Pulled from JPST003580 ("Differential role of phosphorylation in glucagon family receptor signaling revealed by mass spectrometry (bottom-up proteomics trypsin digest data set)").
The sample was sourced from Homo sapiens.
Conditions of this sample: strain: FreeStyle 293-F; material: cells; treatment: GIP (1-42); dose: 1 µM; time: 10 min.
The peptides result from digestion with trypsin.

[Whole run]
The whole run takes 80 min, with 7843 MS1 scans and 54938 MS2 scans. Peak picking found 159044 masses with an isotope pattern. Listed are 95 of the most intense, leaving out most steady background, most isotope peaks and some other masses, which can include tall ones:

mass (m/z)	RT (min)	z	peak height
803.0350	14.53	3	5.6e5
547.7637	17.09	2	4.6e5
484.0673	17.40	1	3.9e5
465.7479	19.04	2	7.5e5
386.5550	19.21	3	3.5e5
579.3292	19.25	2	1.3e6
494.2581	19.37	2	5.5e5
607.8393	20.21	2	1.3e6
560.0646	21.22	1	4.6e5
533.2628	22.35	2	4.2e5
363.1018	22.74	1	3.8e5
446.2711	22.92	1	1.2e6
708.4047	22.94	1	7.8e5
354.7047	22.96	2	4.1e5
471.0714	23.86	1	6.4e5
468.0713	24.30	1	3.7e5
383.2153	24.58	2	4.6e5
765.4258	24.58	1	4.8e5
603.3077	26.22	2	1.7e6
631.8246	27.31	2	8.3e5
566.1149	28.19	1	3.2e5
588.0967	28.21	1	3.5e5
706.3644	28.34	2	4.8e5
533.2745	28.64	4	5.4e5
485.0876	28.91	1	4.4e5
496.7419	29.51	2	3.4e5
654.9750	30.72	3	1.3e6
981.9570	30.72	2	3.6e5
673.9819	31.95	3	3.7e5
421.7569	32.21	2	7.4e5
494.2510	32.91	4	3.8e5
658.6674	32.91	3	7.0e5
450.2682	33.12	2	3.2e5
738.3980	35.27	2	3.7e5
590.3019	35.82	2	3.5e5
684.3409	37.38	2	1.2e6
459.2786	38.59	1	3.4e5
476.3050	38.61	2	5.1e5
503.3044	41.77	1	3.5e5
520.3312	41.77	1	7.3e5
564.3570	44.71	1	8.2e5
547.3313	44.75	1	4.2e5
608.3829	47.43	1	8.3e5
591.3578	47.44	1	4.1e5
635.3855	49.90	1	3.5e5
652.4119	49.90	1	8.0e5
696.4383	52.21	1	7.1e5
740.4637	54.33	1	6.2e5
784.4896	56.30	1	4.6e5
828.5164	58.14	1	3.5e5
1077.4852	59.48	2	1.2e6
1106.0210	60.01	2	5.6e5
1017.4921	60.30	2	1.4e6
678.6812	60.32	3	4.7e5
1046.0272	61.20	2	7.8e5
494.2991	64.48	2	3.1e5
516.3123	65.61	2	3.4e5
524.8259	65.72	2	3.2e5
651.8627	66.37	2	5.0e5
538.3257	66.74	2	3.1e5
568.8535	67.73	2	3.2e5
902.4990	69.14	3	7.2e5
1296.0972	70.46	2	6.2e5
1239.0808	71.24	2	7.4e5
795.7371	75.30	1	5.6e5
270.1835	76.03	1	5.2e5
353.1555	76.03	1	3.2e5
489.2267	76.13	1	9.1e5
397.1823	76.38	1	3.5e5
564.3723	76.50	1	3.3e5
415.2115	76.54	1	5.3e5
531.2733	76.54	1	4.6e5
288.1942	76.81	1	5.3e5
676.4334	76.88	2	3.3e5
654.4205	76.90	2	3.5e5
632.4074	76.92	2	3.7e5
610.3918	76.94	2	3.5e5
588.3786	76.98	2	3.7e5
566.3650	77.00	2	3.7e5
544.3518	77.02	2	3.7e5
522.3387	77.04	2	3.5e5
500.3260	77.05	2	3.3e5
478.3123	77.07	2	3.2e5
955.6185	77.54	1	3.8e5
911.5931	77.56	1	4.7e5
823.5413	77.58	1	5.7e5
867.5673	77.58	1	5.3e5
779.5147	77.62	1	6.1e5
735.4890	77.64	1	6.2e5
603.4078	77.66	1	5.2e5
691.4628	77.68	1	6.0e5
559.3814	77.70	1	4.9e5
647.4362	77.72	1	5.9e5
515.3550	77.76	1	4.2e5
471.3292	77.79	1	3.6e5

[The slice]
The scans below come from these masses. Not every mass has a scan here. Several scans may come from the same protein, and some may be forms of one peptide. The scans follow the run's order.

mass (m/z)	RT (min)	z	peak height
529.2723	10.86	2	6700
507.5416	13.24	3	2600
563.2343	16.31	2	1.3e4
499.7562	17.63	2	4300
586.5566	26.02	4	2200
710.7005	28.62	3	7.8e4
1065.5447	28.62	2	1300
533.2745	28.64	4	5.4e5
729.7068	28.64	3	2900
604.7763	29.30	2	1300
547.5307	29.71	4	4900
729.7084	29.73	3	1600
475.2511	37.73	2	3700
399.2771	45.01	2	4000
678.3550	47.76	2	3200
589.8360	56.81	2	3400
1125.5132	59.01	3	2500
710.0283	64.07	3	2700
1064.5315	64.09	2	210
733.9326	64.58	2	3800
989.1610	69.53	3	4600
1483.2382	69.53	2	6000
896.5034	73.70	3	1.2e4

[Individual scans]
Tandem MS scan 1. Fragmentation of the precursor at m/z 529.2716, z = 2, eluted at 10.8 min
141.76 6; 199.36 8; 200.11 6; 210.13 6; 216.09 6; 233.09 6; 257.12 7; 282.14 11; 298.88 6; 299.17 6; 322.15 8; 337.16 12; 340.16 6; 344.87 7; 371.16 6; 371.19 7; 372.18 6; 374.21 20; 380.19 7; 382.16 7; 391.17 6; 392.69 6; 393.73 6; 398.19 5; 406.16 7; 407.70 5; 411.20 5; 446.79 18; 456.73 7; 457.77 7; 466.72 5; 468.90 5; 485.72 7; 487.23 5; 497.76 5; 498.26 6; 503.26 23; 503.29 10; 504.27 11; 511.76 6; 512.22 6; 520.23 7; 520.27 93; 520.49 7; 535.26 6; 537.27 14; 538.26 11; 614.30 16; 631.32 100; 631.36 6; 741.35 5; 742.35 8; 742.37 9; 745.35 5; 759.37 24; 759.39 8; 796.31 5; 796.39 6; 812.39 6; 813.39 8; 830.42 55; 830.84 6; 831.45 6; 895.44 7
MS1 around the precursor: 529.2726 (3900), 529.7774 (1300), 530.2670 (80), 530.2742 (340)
Peptide candidates: {"QVAQQEAQR": 0.99}
Protein: Prohibitin-2 (PHB2, Q99623)
Assigned peaks: 257.12 [int. QQ]; 282.14 [b3-NH3]; 299.17 [b3]; 371.19 [y6-H2O++]; 374.21 [y3]; 380.19 [y6++]; 456.73 [y8-NH3++]; 503.26 [y4]; 520.27 [parent-H2O++]; 537.27 [b5-H2O]; 538.26 [b5-NH3]; 614.30 [y5-NH3]; 631.32 [y5]; 741.35 [y6-H2O]; 742.35 [y6-NH3]; 759.37 [y6]; 812.39 [y7-H2O]; 813.39 [y7-NH3]; 830.42 [y7]

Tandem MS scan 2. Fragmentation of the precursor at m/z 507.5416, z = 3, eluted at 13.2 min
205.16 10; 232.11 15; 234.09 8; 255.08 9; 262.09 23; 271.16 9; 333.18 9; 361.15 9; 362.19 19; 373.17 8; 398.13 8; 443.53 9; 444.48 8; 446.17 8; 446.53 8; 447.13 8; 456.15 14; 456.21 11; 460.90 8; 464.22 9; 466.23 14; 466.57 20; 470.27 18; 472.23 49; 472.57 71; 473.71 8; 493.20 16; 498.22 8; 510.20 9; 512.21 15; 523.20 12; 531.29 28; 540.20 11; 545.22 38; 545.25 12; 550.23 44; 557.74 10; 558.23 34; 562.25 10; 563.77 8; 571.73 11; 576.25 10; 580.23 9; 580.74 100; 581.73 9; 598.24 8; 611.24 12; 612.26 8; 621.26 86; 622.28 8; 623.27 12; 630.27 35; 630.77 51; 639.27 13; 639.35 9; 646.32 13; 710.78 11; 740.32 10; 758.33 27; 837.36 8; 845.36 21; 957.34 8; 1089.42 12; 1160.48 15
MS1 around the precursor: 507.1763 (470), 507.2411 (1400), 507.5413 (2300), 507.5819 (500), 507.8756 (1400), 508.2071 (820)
Peptide candidates: {"TC[+57.0215]VADESHAGC[+57.0215]E[+57.0215]K": 0.70}
Protein: Albumin (ALB, P02769, Bos taurus), a common contaminant, if the peptide is right
Assigned peaks: 234.09 [a2]; 262.09 [b2]; 333.18 [y2]; 361.15 [b3]; 446.17 [int. C[+57.0215]VAD]; 493.20 [y3]; 545.22 [y9++]; 550.23 [y4]; 571.73 [y10-H2O++]; 580.74 [y10++]; 621.26 [y5]; 630.27 [y11++]; 630.77 [y11++ isotope]; 740.32 [y6-H2O]; 758.33 [y6]; 845.36 [y7]; 1089.42 [y9]; 1160.48 [y10]

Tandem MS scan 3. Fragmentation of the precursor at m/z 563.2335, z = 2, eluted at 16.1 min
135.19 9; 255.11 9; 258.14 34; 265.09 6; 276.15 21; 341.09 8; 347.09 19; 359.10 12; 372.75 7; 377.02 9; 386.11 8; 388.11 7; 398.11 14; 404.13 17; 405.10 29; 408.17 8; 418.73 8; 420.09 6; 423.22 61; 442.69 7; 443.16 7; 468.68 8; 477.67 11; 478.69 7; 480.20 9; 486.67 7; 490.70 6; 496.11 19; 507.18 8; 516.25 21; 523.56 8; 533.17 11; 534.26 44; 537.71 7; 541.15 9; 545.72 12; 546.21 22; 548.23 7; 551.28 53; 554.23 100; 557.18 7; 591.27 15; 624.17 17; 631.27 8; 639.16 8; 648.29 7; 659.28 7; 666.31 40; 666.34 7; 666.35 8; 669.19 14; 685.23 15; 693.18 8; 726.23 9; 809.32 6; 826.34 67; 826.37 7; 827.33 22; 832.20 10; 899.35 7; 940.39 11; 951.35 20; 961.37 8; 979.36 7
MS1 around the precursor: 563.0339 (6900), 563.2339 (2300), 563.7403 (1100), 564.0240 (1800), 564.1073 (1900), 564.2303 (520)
Peptide candidates: not identified

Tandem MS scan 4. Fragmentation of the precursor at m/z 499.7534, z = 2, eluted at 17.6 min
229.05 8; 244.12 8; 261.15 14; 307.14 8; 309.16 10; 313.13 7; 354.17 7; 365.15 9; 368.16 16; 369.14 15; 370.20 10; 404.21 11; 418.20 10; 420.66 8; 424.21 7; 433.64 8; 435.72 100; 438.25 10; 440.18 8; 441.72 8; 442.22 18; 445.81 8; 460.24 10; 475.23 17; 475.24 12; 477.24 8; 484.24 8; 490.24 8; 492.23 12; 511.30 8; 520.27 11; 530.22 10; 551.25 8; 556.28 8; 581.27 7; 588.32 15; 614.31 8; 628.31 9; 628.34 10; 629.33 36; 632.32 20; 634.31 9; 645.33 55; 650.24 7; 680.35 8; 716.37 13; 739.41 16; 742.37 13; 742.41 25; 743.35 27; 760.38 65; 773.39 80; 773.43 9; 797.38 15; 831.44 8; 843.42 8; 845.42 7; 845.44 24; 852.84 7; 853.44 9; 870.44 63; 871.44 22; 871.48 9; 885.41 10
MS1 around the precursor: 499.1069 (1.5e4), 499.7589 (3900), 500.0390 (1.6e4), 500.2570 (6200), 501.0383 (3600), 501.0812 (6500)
Peptide candidates: {"[+57.0215]-APGAGLGQDR": 0.85}
Protein: Emerin (EMD, P50402)
Assigned peaks: 418.20 [y3]; 435.72 [y9++]; 475.23 [y4]; 588.32 [y5]; 628.31 [y6-NH3]; 645.33 [y6]; 716.37 [y7]; 773.39 [y8]; 870.44 [y9]

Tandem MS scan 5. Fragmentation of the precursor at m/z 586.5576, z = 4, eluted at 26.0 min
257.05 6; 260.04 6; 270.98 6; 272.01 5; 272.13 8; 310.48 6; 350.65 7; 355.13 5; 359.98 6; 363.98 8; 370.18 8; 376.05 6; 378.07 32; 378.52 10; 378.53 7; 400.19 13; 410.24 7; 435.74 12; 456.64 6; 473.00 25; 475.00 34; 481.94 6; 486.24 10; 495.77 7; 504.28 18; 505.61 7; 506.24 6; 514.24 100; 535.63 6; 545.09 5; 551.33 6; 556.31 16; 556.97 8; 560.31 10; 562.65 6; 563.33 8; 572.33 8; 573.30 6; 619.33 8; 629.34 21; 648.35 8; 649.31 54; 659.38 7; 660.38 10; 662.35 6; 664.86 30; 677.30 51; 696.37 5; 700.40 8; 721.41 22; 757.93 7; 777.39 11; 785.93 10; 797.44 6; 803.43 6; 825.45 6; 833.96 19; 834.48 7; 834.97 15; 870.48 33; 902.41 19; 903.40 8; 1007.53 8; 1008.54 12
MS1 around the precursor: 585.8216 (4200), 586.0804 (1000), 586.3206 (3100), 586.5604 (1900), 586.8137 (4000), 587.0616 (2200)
Peptide candidates: {"RDQNYPGAIAIHHPNVAE[+57.0215]KR": 0.50, "RDQNYPGAIAIHHPNVAEK[+57.0215]R": 0.25}
The peaks do not settle the modification site.
Protein: Protease 1 (P15636, Achromobacter lyticus), a common contaminant, if the peptide is right
Assigned peaks (first sequence): 272.13 [b2]; 400.19 [b3]; 410.24 [int. PGAIA]; 435.74 [y7++]; 486.24 [a4]; 495.77 [y8-NH3++]; 504.28 [y8++]; 514.24 [b4]; 556.31 [y15+++]; 560.31 [y4]; 629.34 [y10++]; 649.31 [a5]; 659.38 [y5]; 664.86 [y11++]; 677.30 [b5]; 696.37 [int. PNVAE[+57.0215]K]; 721.41 [y12++]; 777.39 [b14-NH3++]; 825.45 [y15-NH3++]; 833.96 [y15++]; 870.48 [y7]; 902.41 [b8]; 1007.53 [y8]

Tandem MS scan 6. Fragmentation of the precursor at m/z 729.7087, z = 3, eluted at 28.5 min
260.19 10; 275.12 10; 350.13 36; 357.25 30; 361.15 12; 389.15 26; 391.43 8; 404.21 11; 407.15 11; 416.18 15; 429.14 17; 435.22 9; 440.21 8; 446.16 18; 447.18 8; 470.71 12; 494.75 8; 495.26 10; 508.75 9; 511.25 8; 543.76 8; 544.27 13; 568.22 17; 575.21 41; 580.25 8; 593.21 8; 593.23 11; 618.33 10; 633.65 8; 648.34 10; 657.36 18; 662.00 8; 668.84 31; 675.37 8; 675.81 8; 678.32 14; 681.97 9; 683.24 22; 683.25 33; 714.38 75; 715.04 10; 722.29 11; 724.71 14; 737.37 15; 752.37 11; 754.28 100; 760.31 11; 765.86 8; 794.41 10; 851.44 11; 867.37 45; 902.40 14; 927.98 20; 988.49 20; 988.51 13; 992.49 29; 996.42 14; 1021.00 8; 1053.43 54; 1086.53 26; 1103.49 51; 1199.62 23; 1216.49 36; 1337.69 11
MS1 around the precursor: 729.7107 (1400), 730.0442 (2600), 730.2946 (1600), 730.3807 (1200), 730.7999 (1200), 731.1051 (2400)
Peptide candidates: {"RDQNYPGAIAIHHPNVAE[+57.0215]K": 0.65}
Protein: Protease 1 (P15636, Achromobacter lyticus), a common contaminant, if the peptide is right
Assigned peaks: 404.21 [y3]; 416.18 [b7++]; 494.75 [y8++]; 495.26 [y8++ isotope]; 543.76 [b10++]; 668.84 [b12++]; 714.38 [y6]; 737.37 [b13++]; 851.44 [y7]; 902.40 [b8]; 927.98 [b17++]; 988.49 [y8]; 1021.00 [b18++]; 1086.53 [b10]; 1199.62 [b11]

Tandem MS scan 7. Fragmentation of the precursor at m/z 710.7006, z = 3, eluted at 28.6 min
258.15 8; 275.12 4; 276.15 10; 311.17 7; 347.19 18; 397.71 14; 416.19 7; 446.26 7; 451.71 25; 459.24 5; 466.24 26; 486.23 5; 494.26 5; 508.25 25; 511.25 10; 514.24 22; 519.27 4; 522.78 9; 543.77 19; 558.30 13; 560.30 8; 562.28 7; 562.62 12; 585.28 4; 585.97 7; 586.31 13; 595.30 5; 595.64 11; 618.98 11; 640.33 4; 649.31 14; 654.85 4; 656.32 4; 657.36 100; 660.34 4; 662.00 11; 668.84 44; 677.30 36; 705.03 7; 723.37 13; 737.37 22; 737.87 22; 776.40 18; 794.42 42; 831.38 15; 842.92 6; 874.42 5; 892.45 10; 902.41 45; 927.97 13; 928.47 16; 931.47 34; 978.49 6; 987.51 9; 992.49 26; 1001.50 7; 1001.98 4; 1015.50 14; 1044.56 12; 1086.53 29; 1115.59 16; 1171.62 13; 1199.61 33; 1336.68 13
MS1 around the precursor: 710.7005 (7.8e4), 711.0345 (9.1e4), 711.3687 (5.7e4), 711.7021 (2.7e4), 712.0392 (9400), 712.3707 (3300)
Peptide candidates: {"RDQNYPGAIAIHHPNVAEK": 0.99}
Protein: Protease 1 (P15636, Achromobacter lyticus), a common contaminant
Assigned peaks: 258.15 [y2-H2O]; 276.15 [y2]; 311.17 [int. PNV]; 347.19 [y3]; 397.71 [y7++]; 416.19 [b7++]; 446.26 [y4]; 451.71 [b8++]; 459.24 [int. AIHH]; 466.24 [y8++]; 508.25 [b9++]; 511.25 [int. PNVAE]; 514.24 [b4]; 522.78 [y9++]; 543.77 [b10++]; 558.30 [y10++]; 560.30 [y5]; 640.33 [y6-NH3]; 649.31 [a5]; 657.36 [y6]; 668.84 [b12++]; 677.30 [b5]; 737.37 [b13++]; 737.87 [b13++ isotope]; 776.40 [y7-H2O]; 794.42 [y7]; 831.38 [b7]; 842.92 [b15++]; 892.45 [b16++]; 902.41 [b8]; 927.97 [b17++]; 928.47 [b17++ isotope]; 931.47 [y8]; 978.49 [y18-H2O++]; 987.51 [a9]; 992.49 [b18++]; 1015.50 [b9]; 1044.56 [y9]; 1086.53 [b10]; 1115.59 [y10]; 1171.62 [a11]; 1199.61 [b11]; 1336.68 [b12]

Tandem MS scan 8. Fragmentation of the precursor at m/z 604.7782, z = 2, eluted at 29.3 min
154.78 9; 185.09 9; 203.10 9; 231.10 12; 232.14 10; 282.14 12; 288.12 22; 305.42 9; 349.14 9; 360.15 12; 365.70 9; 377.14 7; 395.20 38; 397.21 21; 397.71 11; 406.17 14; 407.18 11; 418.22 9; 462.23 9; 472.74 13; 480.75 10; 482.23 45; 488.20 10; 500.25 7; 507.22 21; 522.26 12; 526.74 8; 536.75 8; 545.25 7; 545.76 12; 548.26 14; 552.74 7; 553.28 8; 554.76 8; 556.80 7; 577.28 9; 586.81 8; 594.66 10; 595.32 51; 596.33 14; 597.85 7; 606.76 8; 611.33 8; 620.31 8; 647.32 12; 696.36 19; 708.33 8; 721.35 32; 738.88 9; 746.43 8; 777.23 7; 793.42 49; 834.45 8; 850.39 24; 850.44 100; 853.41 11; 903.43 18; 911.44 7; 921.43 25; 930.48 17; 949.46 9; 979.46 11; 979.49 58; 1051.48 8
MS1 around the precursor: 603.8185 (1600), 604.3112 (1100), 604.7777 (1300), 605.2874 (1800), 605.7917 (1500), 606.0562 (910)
Peptide candidates: {"TGEAETITSHY": 0.99}
Protein: ER lumen protein-retaining receptor 1 (KDELR1, P24390)
Assigned peaks: 288.12 [b3]; 406.17 [y3]; 488.20 [b5]; 507.22 [y4]; 545.25 [y10-H2O++]; 620.31 [y5]; 721.35 [y6]; 850.39 [y7]; 903.43 [y8-H2O]; 921.43 [y8]

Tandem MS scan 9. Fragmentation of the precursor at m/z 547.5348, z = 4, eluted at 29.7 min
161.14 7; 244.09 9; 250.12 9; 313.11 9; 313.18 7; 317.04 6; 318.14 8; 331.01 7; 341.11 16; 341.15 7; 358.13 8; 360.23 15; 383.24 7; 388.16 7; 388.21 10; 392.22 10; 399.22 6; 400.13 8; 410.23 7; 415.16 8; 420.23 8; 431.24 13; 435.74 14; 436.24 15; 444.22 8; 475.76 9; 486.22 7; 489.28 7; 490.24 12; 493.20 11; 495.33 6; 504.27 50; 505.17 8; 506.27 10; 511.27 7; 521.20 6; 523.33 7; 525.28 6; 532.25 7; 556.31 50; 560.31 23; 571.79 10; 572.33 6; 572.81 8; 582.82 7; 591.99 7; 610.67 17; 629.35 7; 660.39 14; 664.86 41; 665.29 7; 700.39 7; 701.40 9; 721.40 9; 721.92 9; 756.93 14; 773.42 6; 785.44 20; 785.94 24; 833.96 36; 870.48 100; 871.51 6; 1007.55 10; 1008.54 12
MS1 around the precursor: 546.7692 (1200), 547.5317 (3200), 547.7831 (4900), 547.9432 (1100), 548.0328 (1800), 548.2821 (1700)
Peptide candidates: {"DQNYPGAIAIHHPNVAEK[+57.0215]R": 0.65, "DQNYPGAIAIHHPNVAE[+57.0215]KR": 0.10}
The peaks do not settle the modification site.
Protein: Protease 1 (P15636, Achromobacter lyticus), a common contaminant, if the peptide is right
Assigned peaks (first sequence): 244.09 [b2]; 313.18 [int. GAIA]; 341.11 [b3-NH3]; 358.13 [b3]; 360.23 [y2]; 388.21 [int. IHH]; 435.74 [y7++]; 489.28 [y3]; 504.27 [y8++]; 521.20 [b4]; 556.31 [y15+++]; 560.31 [y4]; 572.81 [y9++]; 610.67 [y16+++]; 629.35 [y10++]; 664.86 [y11++]; 721.40 [y12++]; 756.93 [y13++]; 773.42 [y6]; 785.44 [y14++]; 785.94 [y14++ isotope]; 833.96 [y15++]; 870.48 [y7]; 1007.55 [y8]

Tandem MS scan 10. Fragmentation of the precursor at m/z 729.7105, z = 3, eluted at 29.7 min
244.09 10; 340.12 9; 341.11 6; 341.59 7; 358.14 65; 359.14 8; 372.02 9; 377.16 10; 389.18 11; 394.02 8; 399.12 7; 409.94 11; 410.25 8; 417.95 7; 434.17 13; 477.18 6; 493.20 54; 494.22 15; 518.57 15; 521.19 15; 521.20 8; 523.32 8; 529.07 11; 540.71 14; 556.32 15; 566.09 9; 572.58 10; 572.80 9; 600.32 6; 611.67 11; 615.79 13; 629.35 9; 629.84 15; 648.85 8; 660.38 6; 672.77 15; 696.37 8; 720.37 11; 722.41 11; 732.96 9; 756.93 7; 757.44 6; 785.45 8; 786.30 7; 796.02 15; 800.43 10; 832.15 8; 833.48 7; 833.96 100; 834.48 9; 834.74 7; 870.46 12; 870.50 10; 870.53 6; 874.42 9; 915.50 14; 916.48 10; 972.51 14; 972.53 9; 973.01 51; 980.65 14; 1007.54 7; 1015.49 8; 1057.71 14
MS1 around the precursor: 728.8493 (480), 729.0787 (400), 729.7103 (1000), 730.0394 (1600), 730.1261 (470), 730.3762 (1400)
Peptide candidates: {"DQNYPGAIAIHH[+57.0215]PNVAEKR": 0.25, "DQNYPGAIAIHHPNVAE[+57.0215]KR": 0.05}
The peaks do not settle the modification site.
Protein: Protease 1 (P15636, Achromobacter lyticus), a common contaminant, if the peptide is right
Assigned peaks (first sequence): 244.09 [b2]; 340.12 [b3-H2O]; 341.11 [b3-NH3]; 358.14 [b3]; 521.20 [b4]; 572.80 [y9++]; 629.35 [y10++]; 756.93 [y13++]; 833.96 [y15++]; 915.50 [y16++]; 972.51 [y17++]; 1007.54 [y8]

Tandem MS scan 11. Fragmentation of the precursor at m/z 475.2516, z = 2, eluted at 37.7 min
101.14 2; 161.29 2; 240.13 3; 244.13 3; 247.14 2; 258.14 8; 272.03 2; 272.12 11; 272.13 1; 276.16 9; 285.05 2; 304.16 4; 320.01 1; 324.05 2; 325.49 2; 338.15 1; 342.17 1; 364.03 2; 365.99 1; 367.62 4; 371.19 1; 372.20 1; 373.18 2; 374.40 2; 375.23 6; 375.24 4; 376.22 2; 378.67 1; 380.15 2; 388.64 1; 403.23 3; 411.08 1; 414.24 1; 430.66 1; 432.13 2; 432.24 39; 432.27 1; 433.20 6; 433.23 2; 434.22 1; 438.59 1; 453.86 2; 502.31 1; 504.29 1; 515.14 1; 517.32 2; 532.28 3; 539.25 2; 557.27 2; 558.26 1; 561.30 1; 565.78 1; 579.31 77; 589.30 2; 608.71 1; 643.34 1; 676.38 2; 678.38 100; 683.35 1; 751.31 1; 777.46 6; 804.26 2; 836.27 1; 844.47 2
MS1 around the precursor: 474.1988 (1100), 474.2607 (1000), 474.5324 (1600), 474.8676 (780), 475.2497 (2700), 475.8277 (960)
Peptide candidates: {"DGVVFGVEK": 0.99}
Protein: Proteasome subunit alpha type-3 (PSMA3, P25788)
Assigned peaks: 244.13 [a3]; 258.14 [y2-H2O]; 272.12 [b3]; 276.16 [y2]; 304.16 [int. VFG]; 371.19 [b4]; 375.23 [y3]; 403.23 [int. GVVF]; 414.24 [y4-H2O]; 432.24 [y4]; 557.27 [b6-H2O]; 561.30 [y5-H2O]; 579.31 [y5]; 678.38 [y6]; 777.46 [y7]

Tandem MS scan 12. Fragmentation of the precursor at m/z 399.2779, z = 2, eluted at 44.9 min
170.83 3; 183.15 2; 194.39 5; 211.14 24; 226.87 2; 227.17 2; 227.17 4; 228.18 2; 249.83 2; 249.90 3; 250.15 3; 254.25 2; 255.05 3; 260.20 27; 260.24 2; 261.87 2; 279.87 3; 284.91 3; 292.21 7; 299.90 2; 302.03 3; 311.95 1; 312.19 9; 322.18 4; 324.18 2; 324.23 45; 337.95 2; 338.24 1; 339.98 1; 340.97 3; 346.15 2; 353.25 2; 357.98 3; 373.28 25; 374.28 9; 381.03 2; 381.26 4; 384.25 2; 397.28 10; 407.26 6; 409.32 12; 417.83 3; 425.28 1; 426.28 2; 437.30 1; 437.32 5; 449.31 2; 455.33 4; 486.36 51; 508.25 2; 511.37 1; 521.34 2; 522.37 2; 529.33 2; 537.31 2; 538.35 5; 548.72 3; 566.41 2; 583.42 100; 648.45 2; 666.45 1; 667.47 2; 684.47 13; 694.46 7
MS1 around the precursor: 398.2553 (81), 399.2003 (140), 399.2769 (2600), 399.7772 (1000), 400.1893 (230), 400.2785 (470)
Peptide candidates: {"LTPLILK": 0.65}
Assigned peaks: 183.15 [int. PL-CO]; 211.14 [int. PL]; 227.17 [int. LI]; 260.20 [y2]; 292.21 [y5++]; 312.19 [b3]; 324.23 [int. PLI]; 373.28 [y3]; 407.26 [b4-H2O]; 425.28 [b4]; 437.32 [int. PLIL]; 486.36 [y4]; 538.35 [b5]; 583.42 [y5]; 666.45 [y6-H2O]; 684.47 [y6]

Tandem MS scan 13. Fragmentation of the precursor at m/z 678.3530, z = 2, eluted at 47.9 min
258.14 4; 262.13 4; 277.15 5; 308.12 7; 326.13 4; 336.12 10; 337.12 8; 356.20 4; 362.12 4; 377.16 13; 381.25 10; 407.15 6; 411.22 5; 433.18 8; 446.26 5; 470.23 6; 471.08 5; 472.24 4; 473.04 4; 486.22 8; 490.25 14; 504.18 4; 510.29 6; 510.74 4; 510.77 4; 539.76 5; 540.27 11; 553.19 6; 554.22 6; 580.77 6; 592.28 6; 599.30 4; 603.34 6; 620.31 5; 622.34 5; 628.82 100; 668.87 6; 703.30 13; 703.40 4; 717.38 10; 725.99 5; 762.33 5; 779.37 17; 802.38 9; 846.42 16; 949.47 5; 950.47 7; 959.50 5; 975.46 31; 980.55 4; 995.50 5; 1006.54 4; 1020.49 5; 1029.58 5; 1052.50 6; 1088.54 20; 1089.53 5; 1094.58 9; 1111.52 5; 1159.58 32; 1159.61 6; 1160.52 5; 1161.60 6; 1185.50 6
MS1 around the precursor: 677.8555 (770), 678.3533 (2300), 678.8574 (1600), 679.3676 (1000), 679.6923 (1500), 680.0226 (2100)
Peptide candidates: {"VPAIEENLLDDK": 0.99}
Protein: CREB-regulated transcription coactivator 2 (CRTC2, Q53ET0)
Assigned peaks: 262.13 [y2]; 377.16 [y3]; 381.25 [b4]; 472.24 [y4-H2O]; 486.22 [int. IEEN]; 490.25 [y4]; 510.29 [b5]; 540.27 [int. PAIEE]; 603.34 [y5]; 620.31 [y11-NH3++]; 628.82 [y11++]; 717.38 [y6]; 846.42 [y7]; 975.46 [y8]; 1088.54 [y9]; 1094.58 [b10]; 1159.58 [y10]

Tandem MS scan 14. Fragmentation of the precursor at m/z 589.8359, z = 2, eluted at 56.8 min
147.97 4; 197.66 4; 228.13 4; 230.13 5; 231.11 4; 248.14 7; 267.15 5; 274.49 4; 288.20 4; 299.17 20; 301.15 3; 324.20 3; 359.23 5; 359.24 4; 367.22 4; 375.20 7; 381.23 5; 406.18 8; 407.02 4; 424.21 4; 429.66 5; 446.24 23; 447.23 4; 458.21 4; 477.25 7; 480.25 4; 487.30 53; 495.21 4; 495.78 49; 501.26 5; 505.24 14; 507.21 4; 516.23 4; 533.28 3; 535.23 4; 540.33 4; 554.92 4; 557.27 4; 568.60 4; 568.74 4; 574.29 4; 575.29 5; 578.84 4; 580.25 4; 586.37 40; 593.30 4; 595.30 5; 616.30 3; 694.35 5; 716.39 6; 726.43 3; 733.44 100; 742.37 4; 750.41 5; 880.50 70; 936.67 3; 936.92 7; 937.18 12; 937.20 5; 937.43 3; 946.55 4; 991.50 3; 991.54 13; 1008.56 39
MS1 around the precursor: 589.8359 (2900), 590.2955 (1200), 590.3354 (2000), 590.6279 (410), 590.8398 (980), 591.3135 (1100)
Peptide candidates: {"AVQFFVQALR": 0.99}
Protein: DnaJ homolog subfamily C member 7 (DNAJC7, Q99615)
Assigned peaks: 228.13 [int. VQ]; 288.20 [y2]; 299.17 [b3]; 359.24 [y3]; 367.22 [y6++]; 446.24 [b4]; 487.30 [y4]; 575.29 [b5-H2O]; 586.37 [y5]; 593.30 [b5]; 733.44 [y6]; 880.50 [y7]; 991.54 [y8-NH3]; 1008.56 [y8]

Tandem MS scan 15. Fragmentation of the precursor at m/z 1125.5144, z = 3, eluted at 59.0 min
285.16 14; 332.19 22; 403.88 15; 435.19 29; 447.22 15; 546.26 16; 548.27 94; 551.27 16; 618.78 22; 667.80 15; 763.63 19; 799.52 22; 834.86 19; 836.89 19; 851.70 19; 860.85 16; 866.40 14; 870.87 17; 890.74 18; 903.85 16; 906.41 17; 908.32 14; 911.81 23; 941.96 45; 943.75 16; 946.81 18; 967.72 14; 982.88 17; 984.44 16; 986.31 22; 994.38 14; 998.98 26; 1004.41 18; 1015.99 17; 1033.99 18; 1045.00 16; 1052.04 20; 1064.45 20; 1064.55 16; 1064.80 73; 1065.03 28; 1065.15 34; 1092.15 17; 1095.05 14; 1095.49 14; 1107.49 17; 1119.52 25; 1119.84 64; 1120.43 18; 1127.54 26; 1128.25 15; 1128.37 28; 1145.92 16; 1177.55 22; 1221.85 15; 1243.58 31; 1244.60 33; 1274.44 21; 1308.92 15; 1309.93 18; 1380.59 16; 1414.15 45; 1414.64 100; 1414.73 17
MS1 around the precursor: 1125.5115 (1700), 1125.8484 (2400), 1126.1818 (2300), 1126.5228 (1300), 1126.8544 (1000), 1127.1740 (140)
Peptide candidates: {"AIFDTPDEDPNYNPLPEERPGGFAWGEGQR": 0.90}
Protein: Derlin-2 (DERL2, Q9GZP9)
Assigned peaks: 285.16 [y2-H2O]; 332.19 [b3]; 447.22 [b4]; 546.26 [y5]; 548.27 [b5]; 836.89 [y15++]; 941.96 [y17++]; 998.98 [y18++]; 1004.41 [b9]; 1107.49 [b19++]; 1119.52 [parent-H2O+++]; 1119.84 [parent-NH3+++]; 1177.55 [y21-NH3++]; 1243.58 [y22++]; 1414.15 [y25++]

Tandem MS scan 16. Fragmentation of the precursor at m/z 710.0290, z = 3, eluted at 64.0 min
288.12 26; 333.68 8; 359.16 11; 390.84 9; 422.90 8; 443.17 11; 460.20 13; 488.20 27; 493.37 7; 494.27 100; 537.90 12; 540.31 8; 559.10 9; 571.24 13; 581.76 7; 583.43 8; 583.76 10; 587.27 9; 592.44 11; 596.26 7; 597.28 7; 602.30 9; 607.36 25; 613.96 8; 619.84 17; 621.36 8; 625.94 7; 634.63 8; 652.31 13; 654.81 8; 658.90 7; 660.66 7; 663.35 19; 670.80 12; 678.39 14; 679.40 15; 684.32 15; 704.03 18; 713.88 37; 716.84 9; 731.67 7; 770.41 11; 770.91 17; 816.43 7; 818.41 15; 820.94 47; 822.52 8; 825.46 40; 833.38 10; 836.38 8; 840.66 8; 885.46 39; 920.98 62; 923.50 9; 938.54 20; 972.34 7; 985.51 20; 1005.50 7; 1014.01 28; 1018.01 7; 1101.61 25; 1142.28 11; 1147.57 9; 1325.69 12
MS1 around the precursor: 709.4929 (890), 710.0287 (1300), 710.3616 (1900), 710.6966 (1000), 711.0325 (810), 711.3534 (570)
Compared with scan 8, the neutral mass is about 919.52 Da heavier. Recurring here: that scan's b3 and b5. Moved by the same mass: scan 8's y3 to 1325.69 (y11 here).
Peptide candidates: {"TGEAETITSHYLFALGVYR": 0.99}
Protein: ER lumen protein-retaining receptor 1 (KDELR1, P24390)
Assigned peaks: 288.12 [b3]; 359.16 [b4]; 460.20 [a5]; 488.20 [b5]; 494.27 [y4]; 571.24 [b6-H2O]; 607.36 [y5]; 619.84 [y10++]; 652.31 [b12++]; 663.35 [y11++]; 678.39 [y6]; 684.32 [b7-H2O]; 704.03 [parent-H2O+++]; 713.88 [y12++]; 716.84 [b13-H2O++]; 770.41 [y13++]; 770.91 [y13++ isotope]; 820.94 [y14++]; 825.46 [y7]; 885.46 [y15++]; 920.98 [y16++]; 938.54 [y8]; 985.51 [y17++]; 1005.50 [y18-NH3++]; 1014.01 [y18++]; 1101.61 [y9]; 1325.69 [y11]

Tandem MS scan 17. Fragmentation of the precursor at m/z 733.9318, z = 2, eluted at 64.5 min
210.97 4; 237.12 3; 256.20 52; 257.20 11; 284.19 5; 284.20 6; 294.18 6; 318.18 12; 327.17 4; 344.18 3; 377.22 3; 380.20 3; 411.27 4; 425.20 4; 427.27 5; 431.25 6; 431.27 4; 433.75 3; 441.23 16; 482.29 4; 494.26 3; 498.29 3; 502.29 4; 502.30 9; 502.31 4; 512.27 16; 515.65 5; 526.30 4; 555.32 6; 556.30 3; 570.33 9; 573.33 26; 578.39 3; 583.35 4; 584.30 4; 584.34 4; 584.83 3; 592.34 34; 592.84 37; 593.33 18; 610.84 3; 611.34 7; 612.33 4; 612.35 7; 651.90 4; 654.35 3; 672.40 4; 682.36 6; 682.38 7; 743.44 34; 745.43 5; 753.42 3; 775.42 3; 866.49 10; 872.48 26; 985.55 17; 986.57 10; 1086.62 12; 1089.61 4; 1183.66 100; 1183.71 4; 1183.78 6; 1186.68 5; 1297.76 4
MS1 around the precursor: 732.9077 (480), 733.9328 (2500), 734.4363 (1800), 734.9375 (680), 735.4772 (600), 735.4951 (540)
Peptide candidates: {"[+57.0215]-ILPTLEAVAALGNK": 0.70}
Protein: Interleukin enhancer-binding factor 2 (ILF2, Q12905), if the peptide is right
Assigned peaks: 256.20 [a2]; 318.18 [y3]; 431.27 [y4]; 441.23 [int. PTLE]; 482.29 [b4]; 502.30 [y5]; 512.27 [int. PTLEA]; 556.30 [y6-NH3]; 573.33 [y6]; 592.34 [y12++]; 592.84 [y12++ isotope]; 611.34 [int. PTLEAV]; 672.40 [y7]; 743.44 [y8]; 872.48 [y9]; 985.55 [y10]; 1086.62 [y11]; 1183.66 [y12]

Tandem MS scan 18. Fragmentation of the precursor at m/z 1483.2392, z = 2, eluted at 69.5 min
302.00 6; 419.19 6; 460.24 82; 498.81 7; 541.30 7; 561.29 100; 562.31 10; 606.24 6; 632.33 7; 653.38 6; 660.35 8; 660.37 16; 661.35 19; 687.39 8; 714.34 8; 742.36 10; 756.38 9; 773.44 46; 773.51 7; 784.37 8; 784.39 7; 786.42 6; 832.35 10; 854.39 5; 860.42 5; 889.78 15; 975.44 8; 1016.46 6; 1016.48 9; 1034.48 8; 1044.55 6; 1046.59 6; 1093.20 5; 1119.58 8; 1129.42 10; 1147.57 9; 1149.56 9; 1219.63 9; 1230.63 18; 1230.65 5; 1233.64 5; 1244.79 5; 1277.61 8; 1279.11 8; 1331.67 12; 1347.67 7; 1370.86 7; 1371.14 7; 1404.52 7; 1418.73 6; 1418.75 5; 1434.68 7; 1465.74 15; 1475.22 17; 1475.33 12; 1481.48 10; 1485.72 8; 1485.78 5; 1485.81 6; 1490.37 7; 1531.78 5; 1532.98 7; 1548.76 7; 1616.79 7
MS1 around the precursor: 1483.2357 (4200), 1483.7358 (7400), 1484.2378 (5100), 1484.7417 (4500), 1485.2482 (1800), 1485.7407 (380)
Peptide candidates: {"ILGQEGDASYLASEISTWDGVIVTPSEK": 0.99}
Protein: Interleukin enhancer-binding factor 2 (ILF2, Q12905)
Assigned peaks: 460.24 [y4]; 541.30 [b5]; 561.29 [y5]; 660.35 [y6]; 773.44 [y7]; 784.37 [b8]; 854.39 [b9-NH3]; 1016.48 [b10-H2O]; 1034.48 [b10]; 1044.55 [y10]; 1147.57 [b11]; 1230.63 [y11]; 1277.61 [y24++]; 1331.67 [y12]; 1418.73 [y13]; 1434.68 [b14]; 1531.78 [y14]; 1616.79 [b16-H2O]

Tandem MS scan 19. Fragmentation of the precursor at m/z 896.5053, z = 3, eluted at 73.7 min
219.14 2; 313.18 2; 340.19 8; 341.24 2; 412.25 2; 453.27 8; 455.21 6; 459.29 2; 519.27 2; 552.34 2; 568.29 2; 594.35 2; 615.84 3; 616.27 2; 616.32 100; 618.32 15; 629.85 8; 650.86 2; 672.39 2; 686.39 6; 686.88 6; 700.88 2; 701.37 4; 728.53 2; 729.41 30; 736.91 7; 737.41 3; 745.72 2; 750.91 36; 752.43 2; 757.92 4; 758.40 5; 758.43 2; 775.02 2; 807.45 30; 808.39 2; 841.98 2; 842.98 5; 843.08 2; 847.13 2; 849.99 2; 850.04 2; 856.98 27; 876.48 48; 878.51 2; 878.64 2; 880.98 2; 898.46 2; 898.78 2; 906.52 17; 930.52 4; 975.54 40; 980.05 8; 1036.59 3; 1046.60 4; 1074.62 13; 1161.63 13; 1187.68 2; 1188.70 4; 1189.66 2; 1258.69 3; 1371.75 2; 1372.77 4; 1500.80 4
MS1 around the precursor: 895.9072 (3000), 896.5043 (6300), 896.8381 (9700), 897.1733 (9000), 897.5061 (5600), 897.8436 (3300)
Peptide candidates: {"AQLVVIAHDVDPIELVVFLPALC[+57.0215]R": 0.99}
Protein: Large ribosomal subunit protein eL8 (RPL7A, P62424)
Assigned peaks: 313.18 [b3]; 340.19 [int. PIE]; 412.25 [b4]; 453.27 [int. PIEL]; 455.21 [int. DPIE]; 459.29 [int. LVVF]; 519.27 [y4]; 552.34 [int. PIELV]; 594.35 [y10++]; 616.32 [y5]; 629.85 [b12++]; 686.39 [b13++]; 729.41 [y6]; 750.91 [b14++]; 807.45 [b15++]; 856.98 [b16++]; 876.48 [y7]; 906.52 [b17++]; 930.52 [b9-NH3]; 975.54 [y8]; 980.05 [b18++]; 1036.59 [b19++]; 1046.60 [b10]; 1074.62 [y9]; 1161.63 [b11]; 1187.68 [y10]; 1258.69 [b12]; 1371.75 [b13]; 1500.80 [b14]

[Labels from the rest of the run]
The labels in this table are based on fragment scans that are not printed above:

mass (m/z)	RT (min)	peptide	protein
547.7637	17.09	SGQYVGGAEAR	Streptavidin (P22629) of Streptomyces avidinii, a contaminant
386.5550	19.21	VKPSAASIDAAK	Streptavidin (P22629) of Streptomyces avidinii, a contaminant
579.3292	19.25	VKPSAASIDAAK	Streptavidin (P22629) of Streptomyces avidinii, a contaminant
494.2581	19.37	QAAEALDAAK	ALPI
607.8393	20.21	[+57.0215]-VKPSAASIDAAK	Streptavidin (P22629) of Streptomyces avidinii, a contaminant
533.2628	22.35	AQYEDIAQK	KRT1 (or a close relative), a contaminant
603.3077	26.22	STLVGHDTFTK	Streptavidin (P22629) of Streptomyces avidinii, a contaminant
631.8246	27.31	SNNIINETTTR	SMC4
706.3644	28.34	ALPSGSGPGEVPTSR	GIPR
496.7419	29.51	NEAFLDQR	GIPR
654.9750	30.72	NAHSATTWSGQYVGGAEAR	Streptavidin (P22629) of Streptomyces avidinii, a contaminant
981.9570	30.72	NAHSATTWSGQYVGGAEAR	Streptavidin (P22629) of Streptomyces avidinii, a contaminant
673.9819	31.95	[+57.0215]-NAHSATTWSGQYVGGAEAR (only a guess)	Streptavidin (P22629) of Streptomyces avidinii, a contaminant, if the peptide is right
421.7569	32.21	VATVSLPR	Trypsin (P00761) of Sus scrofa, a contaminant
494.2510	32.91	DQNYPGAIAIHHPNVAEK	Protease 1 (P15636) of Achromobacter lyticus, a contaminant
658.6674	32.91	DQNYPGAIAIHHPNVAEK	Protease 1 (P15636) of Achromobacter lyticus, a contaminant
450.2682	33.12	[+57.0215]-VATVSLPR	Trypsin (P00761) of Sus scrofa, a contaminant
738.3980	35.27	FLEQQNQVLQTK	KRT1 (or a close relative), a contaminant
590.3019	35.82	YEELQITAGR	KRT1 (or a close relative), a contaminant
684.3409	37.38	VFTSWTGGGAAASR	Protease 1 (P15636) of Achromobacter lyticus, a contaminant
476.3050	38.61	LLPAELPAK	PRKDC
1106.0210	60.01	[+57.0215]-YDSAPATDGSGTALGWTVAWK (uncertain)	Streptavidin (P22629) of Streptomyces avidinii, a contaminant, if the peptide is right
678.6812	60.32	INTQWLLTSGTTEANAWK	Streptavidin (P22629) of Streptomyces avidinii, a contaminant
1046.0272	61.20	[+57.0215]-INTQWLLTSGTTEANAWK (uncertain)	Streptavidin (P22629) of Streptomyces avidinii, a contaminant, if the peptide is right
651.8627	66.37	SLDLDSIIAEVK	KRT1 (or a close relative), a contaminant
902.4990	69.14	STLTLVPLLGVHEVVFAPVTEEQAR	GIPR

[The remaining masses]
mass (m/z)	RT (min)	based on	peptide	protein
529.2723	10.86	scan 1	QVAQQEAQR	PHB2
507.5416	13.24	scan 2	TC[+57.0215]VADESHAGC[+57.0215]E[+57.0215]K (uncertain)	ALB of Bos taurus, a contaminant, if the peptide is right
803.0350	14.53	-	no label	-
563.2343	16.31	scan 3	no label	-
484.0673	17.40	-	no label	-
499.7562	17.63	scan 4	[+57.0215]-APGAGLGQDR	EMD
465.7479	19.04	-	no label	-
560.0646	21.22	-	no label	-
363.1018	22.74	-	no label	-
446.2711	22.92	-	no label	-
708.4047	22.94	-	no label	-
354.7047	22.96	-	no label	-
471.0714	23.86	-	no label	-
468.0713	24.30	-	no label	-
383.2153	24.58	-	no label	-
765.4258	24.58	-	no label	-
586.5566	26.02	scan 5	RDQNYPGAIAIHHPNVAE[+57.0215]KR (only a guess)	Protease 1 (P15636) of Achromobacter lyticus, a contaminant, if the peptide is right
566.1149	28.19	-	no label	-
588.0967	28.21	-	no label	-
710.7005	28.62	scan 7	RDQNYPGAIAIHHPNVAEK	Protease 1 (P15636) of Achromobacter lyticus, a contaminant
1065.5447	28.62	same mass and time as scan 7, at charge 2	RDQNYPGAIAIHHPNVAEK	Protease 1 (P15636) of Achromobacter lyticus, a contaminant
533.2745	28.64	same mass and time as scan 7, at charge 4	RDQNYPGAIAIHHPNVAEK	Protease 1 (P15636) of Achromobacter lyticus, a contaminant
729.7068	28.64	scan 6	RDQNYPGAIAIHHPNVAE[+57.0215]K (uncertain)	Protease 1 (P15636) of Achromobacter lyticus, a contaminant, if the peptide is right
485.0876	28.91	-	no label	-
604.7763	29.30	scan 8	TGEAETITSHY	KDELR1
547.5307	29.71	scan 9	DQNYPGAIAIHHPNVAEK[+57.0215]R (uncertain)	Protease 1 (P15636) of Achromobacter lyticus, a contaminant, if the peptide is right
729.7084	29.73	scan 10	DQNYPGAIAIHH[+57.0215]PNVAEKR (only a guess)	Protease 1 (P15636) of Achromobacter lyticus, a contaminant, if the peptide is right
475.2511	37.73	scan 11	DGVVFGVEK	PSMA3
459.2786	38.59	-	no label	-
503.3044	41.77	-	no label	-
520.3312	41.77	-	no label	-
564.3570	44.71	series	probably an ethoxylated polymer, one of a series with steps of C2H4O	-
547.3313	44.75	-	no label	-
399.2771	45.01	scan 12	LTPLILK (uncertain)	-
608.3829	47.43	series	probably an ethoxylated polymer, one of a series with steps of C2H4O	-
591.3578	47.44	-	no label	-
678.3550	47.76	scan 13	VPAIEENLLDDK	CRTC2
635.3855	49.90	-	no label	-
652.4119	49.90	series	probably an ethoxylated polymer, one of a series with steps of C2H4O	-
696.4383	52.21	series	probably an ethoxylated polymer, one of a series with steps of C2H4O	-
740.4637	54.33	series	probably an ethoxylated polymer, one of a series with steps of C2H4O	-
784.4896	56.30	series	probably an ethoxylated polymer, one of a series with steps of C2H4O	-
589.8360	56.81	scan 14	AVQFFVQALR	DNAJC7
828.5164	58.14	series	probably an ethoxylated polymer, one of a series with steps of C2H4O	-
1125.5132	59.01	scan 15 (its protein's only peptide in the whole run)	AIFDTPDEDPNYNPLPEERPGGFAWGEGQR	DERL2 (rests on one peptide)
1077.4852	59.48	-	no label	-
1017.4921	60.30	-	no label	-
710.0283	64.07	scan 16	TGEAETITSHYLFALGVYR	KDELR1
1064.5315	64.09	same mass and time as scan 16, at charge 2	TGEAETITSHYLFALGVYR	KDELR1
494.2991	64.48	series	probably an ethoxylated polymer, one of a series with steps of C2H4O	-
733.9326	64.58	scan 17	[+57.0215]-ILPTLEAVAALGNK (uncertain)	ILF2, if the peptide is right
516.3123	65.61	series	probably an ethoxylated polymer, one of a series with steps of C2H4O	-
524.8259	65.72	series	probably an ethoxylated polymer, one of a series with steps of C2H4O	-
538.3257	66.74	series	probably an ethoxylated polymer, one of a series with steps of C2H4O	-
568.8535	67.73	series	probably an ethoxylated polymer, one of a series with steps of C2H4O	-
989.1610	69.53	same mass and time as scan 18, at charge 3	ILGQEGDASYLASEISTWDGVIVTPSEK	ILF2
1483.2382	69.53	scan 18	ILGQEGDASYLASEISTWDGVIVTPSEK	ILF2
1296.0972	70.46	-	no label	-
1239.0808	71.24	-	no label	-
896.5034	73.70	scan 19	AQLVVIAHDVDPIELVVFLPALC[+57.0215]R	RPL7A
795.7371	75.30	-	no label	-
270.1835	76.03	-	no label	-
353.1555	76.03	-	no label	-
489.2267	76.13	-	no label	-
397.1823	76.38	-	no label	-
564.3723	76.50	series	probably an ethoxylated polymer, one of a series with steps of C2H4O	-
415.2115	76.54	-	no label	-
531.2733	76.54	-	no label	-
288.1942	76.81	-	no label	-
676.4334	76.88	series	probably an ethoxylated polymer, one of a series with steps of C2H4O	-
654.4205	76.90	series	probably an ethoxylated polymer, one of a series with steps of C2H4O	-
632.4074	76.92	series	probably an ethoxylated polymer, one of a series with steps of C2H4O	-
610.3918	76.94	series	probably an ethoxylated polymer, one of a series with steps of C2H4O	-
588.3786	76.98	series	probably an ethoxylated polymer, one of a series with steps of C2H4O	-
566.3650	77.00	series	probably an ethoxylated polymer, one of a series with steps of C2H4O	-
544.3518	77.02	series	probably an ethoxylated polymer, one of a series with steps of C2H4O	-
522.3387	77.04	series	probably an ethoxylated polymer, one of a series with steps of C2H4O	-
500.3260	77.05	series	probably an ethoxylated polymer, one of a series with steps of C2H4O	-
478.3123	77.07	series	probably an ethoxylated polymer, one of a series with steps of C2H4O	-
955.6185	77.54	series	probably an ethoxylated polymer, one of a series with steps of C2H4O	-
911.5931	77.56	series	probably an ethoxylated polymer, one of a series with steps of C2H4O	-
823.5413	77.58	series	probably an ethoxylated polymer, one of a series with steps of C2H4O	-
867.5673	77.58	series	probably an ethoxylated polymer, one of a series with steps of C2H4O	-
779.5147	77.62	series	probably an ethoxylated polymer, one of a series with steps of C2H4O	-
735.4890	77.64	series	probably an ethoxylated polymer, one of a series with steps of C2H4O	-
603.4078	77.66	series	probably an ethoxylated polymer, one of a series with steps of C2H4O	-
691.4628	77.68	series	probably an ethoxylated polymer, one of a series with steps of C2H4O	-
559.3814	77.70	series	probably an ethoxylated polymer, one of a series with steps of C2H4O	-
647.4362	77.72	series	probably an ethoxylated polymer, one of a series with steps of C2H4O	-
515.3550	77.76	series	probably an ethoxylated polymer, one of a series with steps of C2H4O	-
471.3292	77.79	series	probably an ethoxylated polymer, one of a series with steps of C2H4O	-

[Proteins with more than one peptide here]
- Scans 8 and 16: 2 peptides of ER lumen protein-retaining receptor 1 (KDELR1, P24390). These scans cover residues 141-159 of its 212 residues.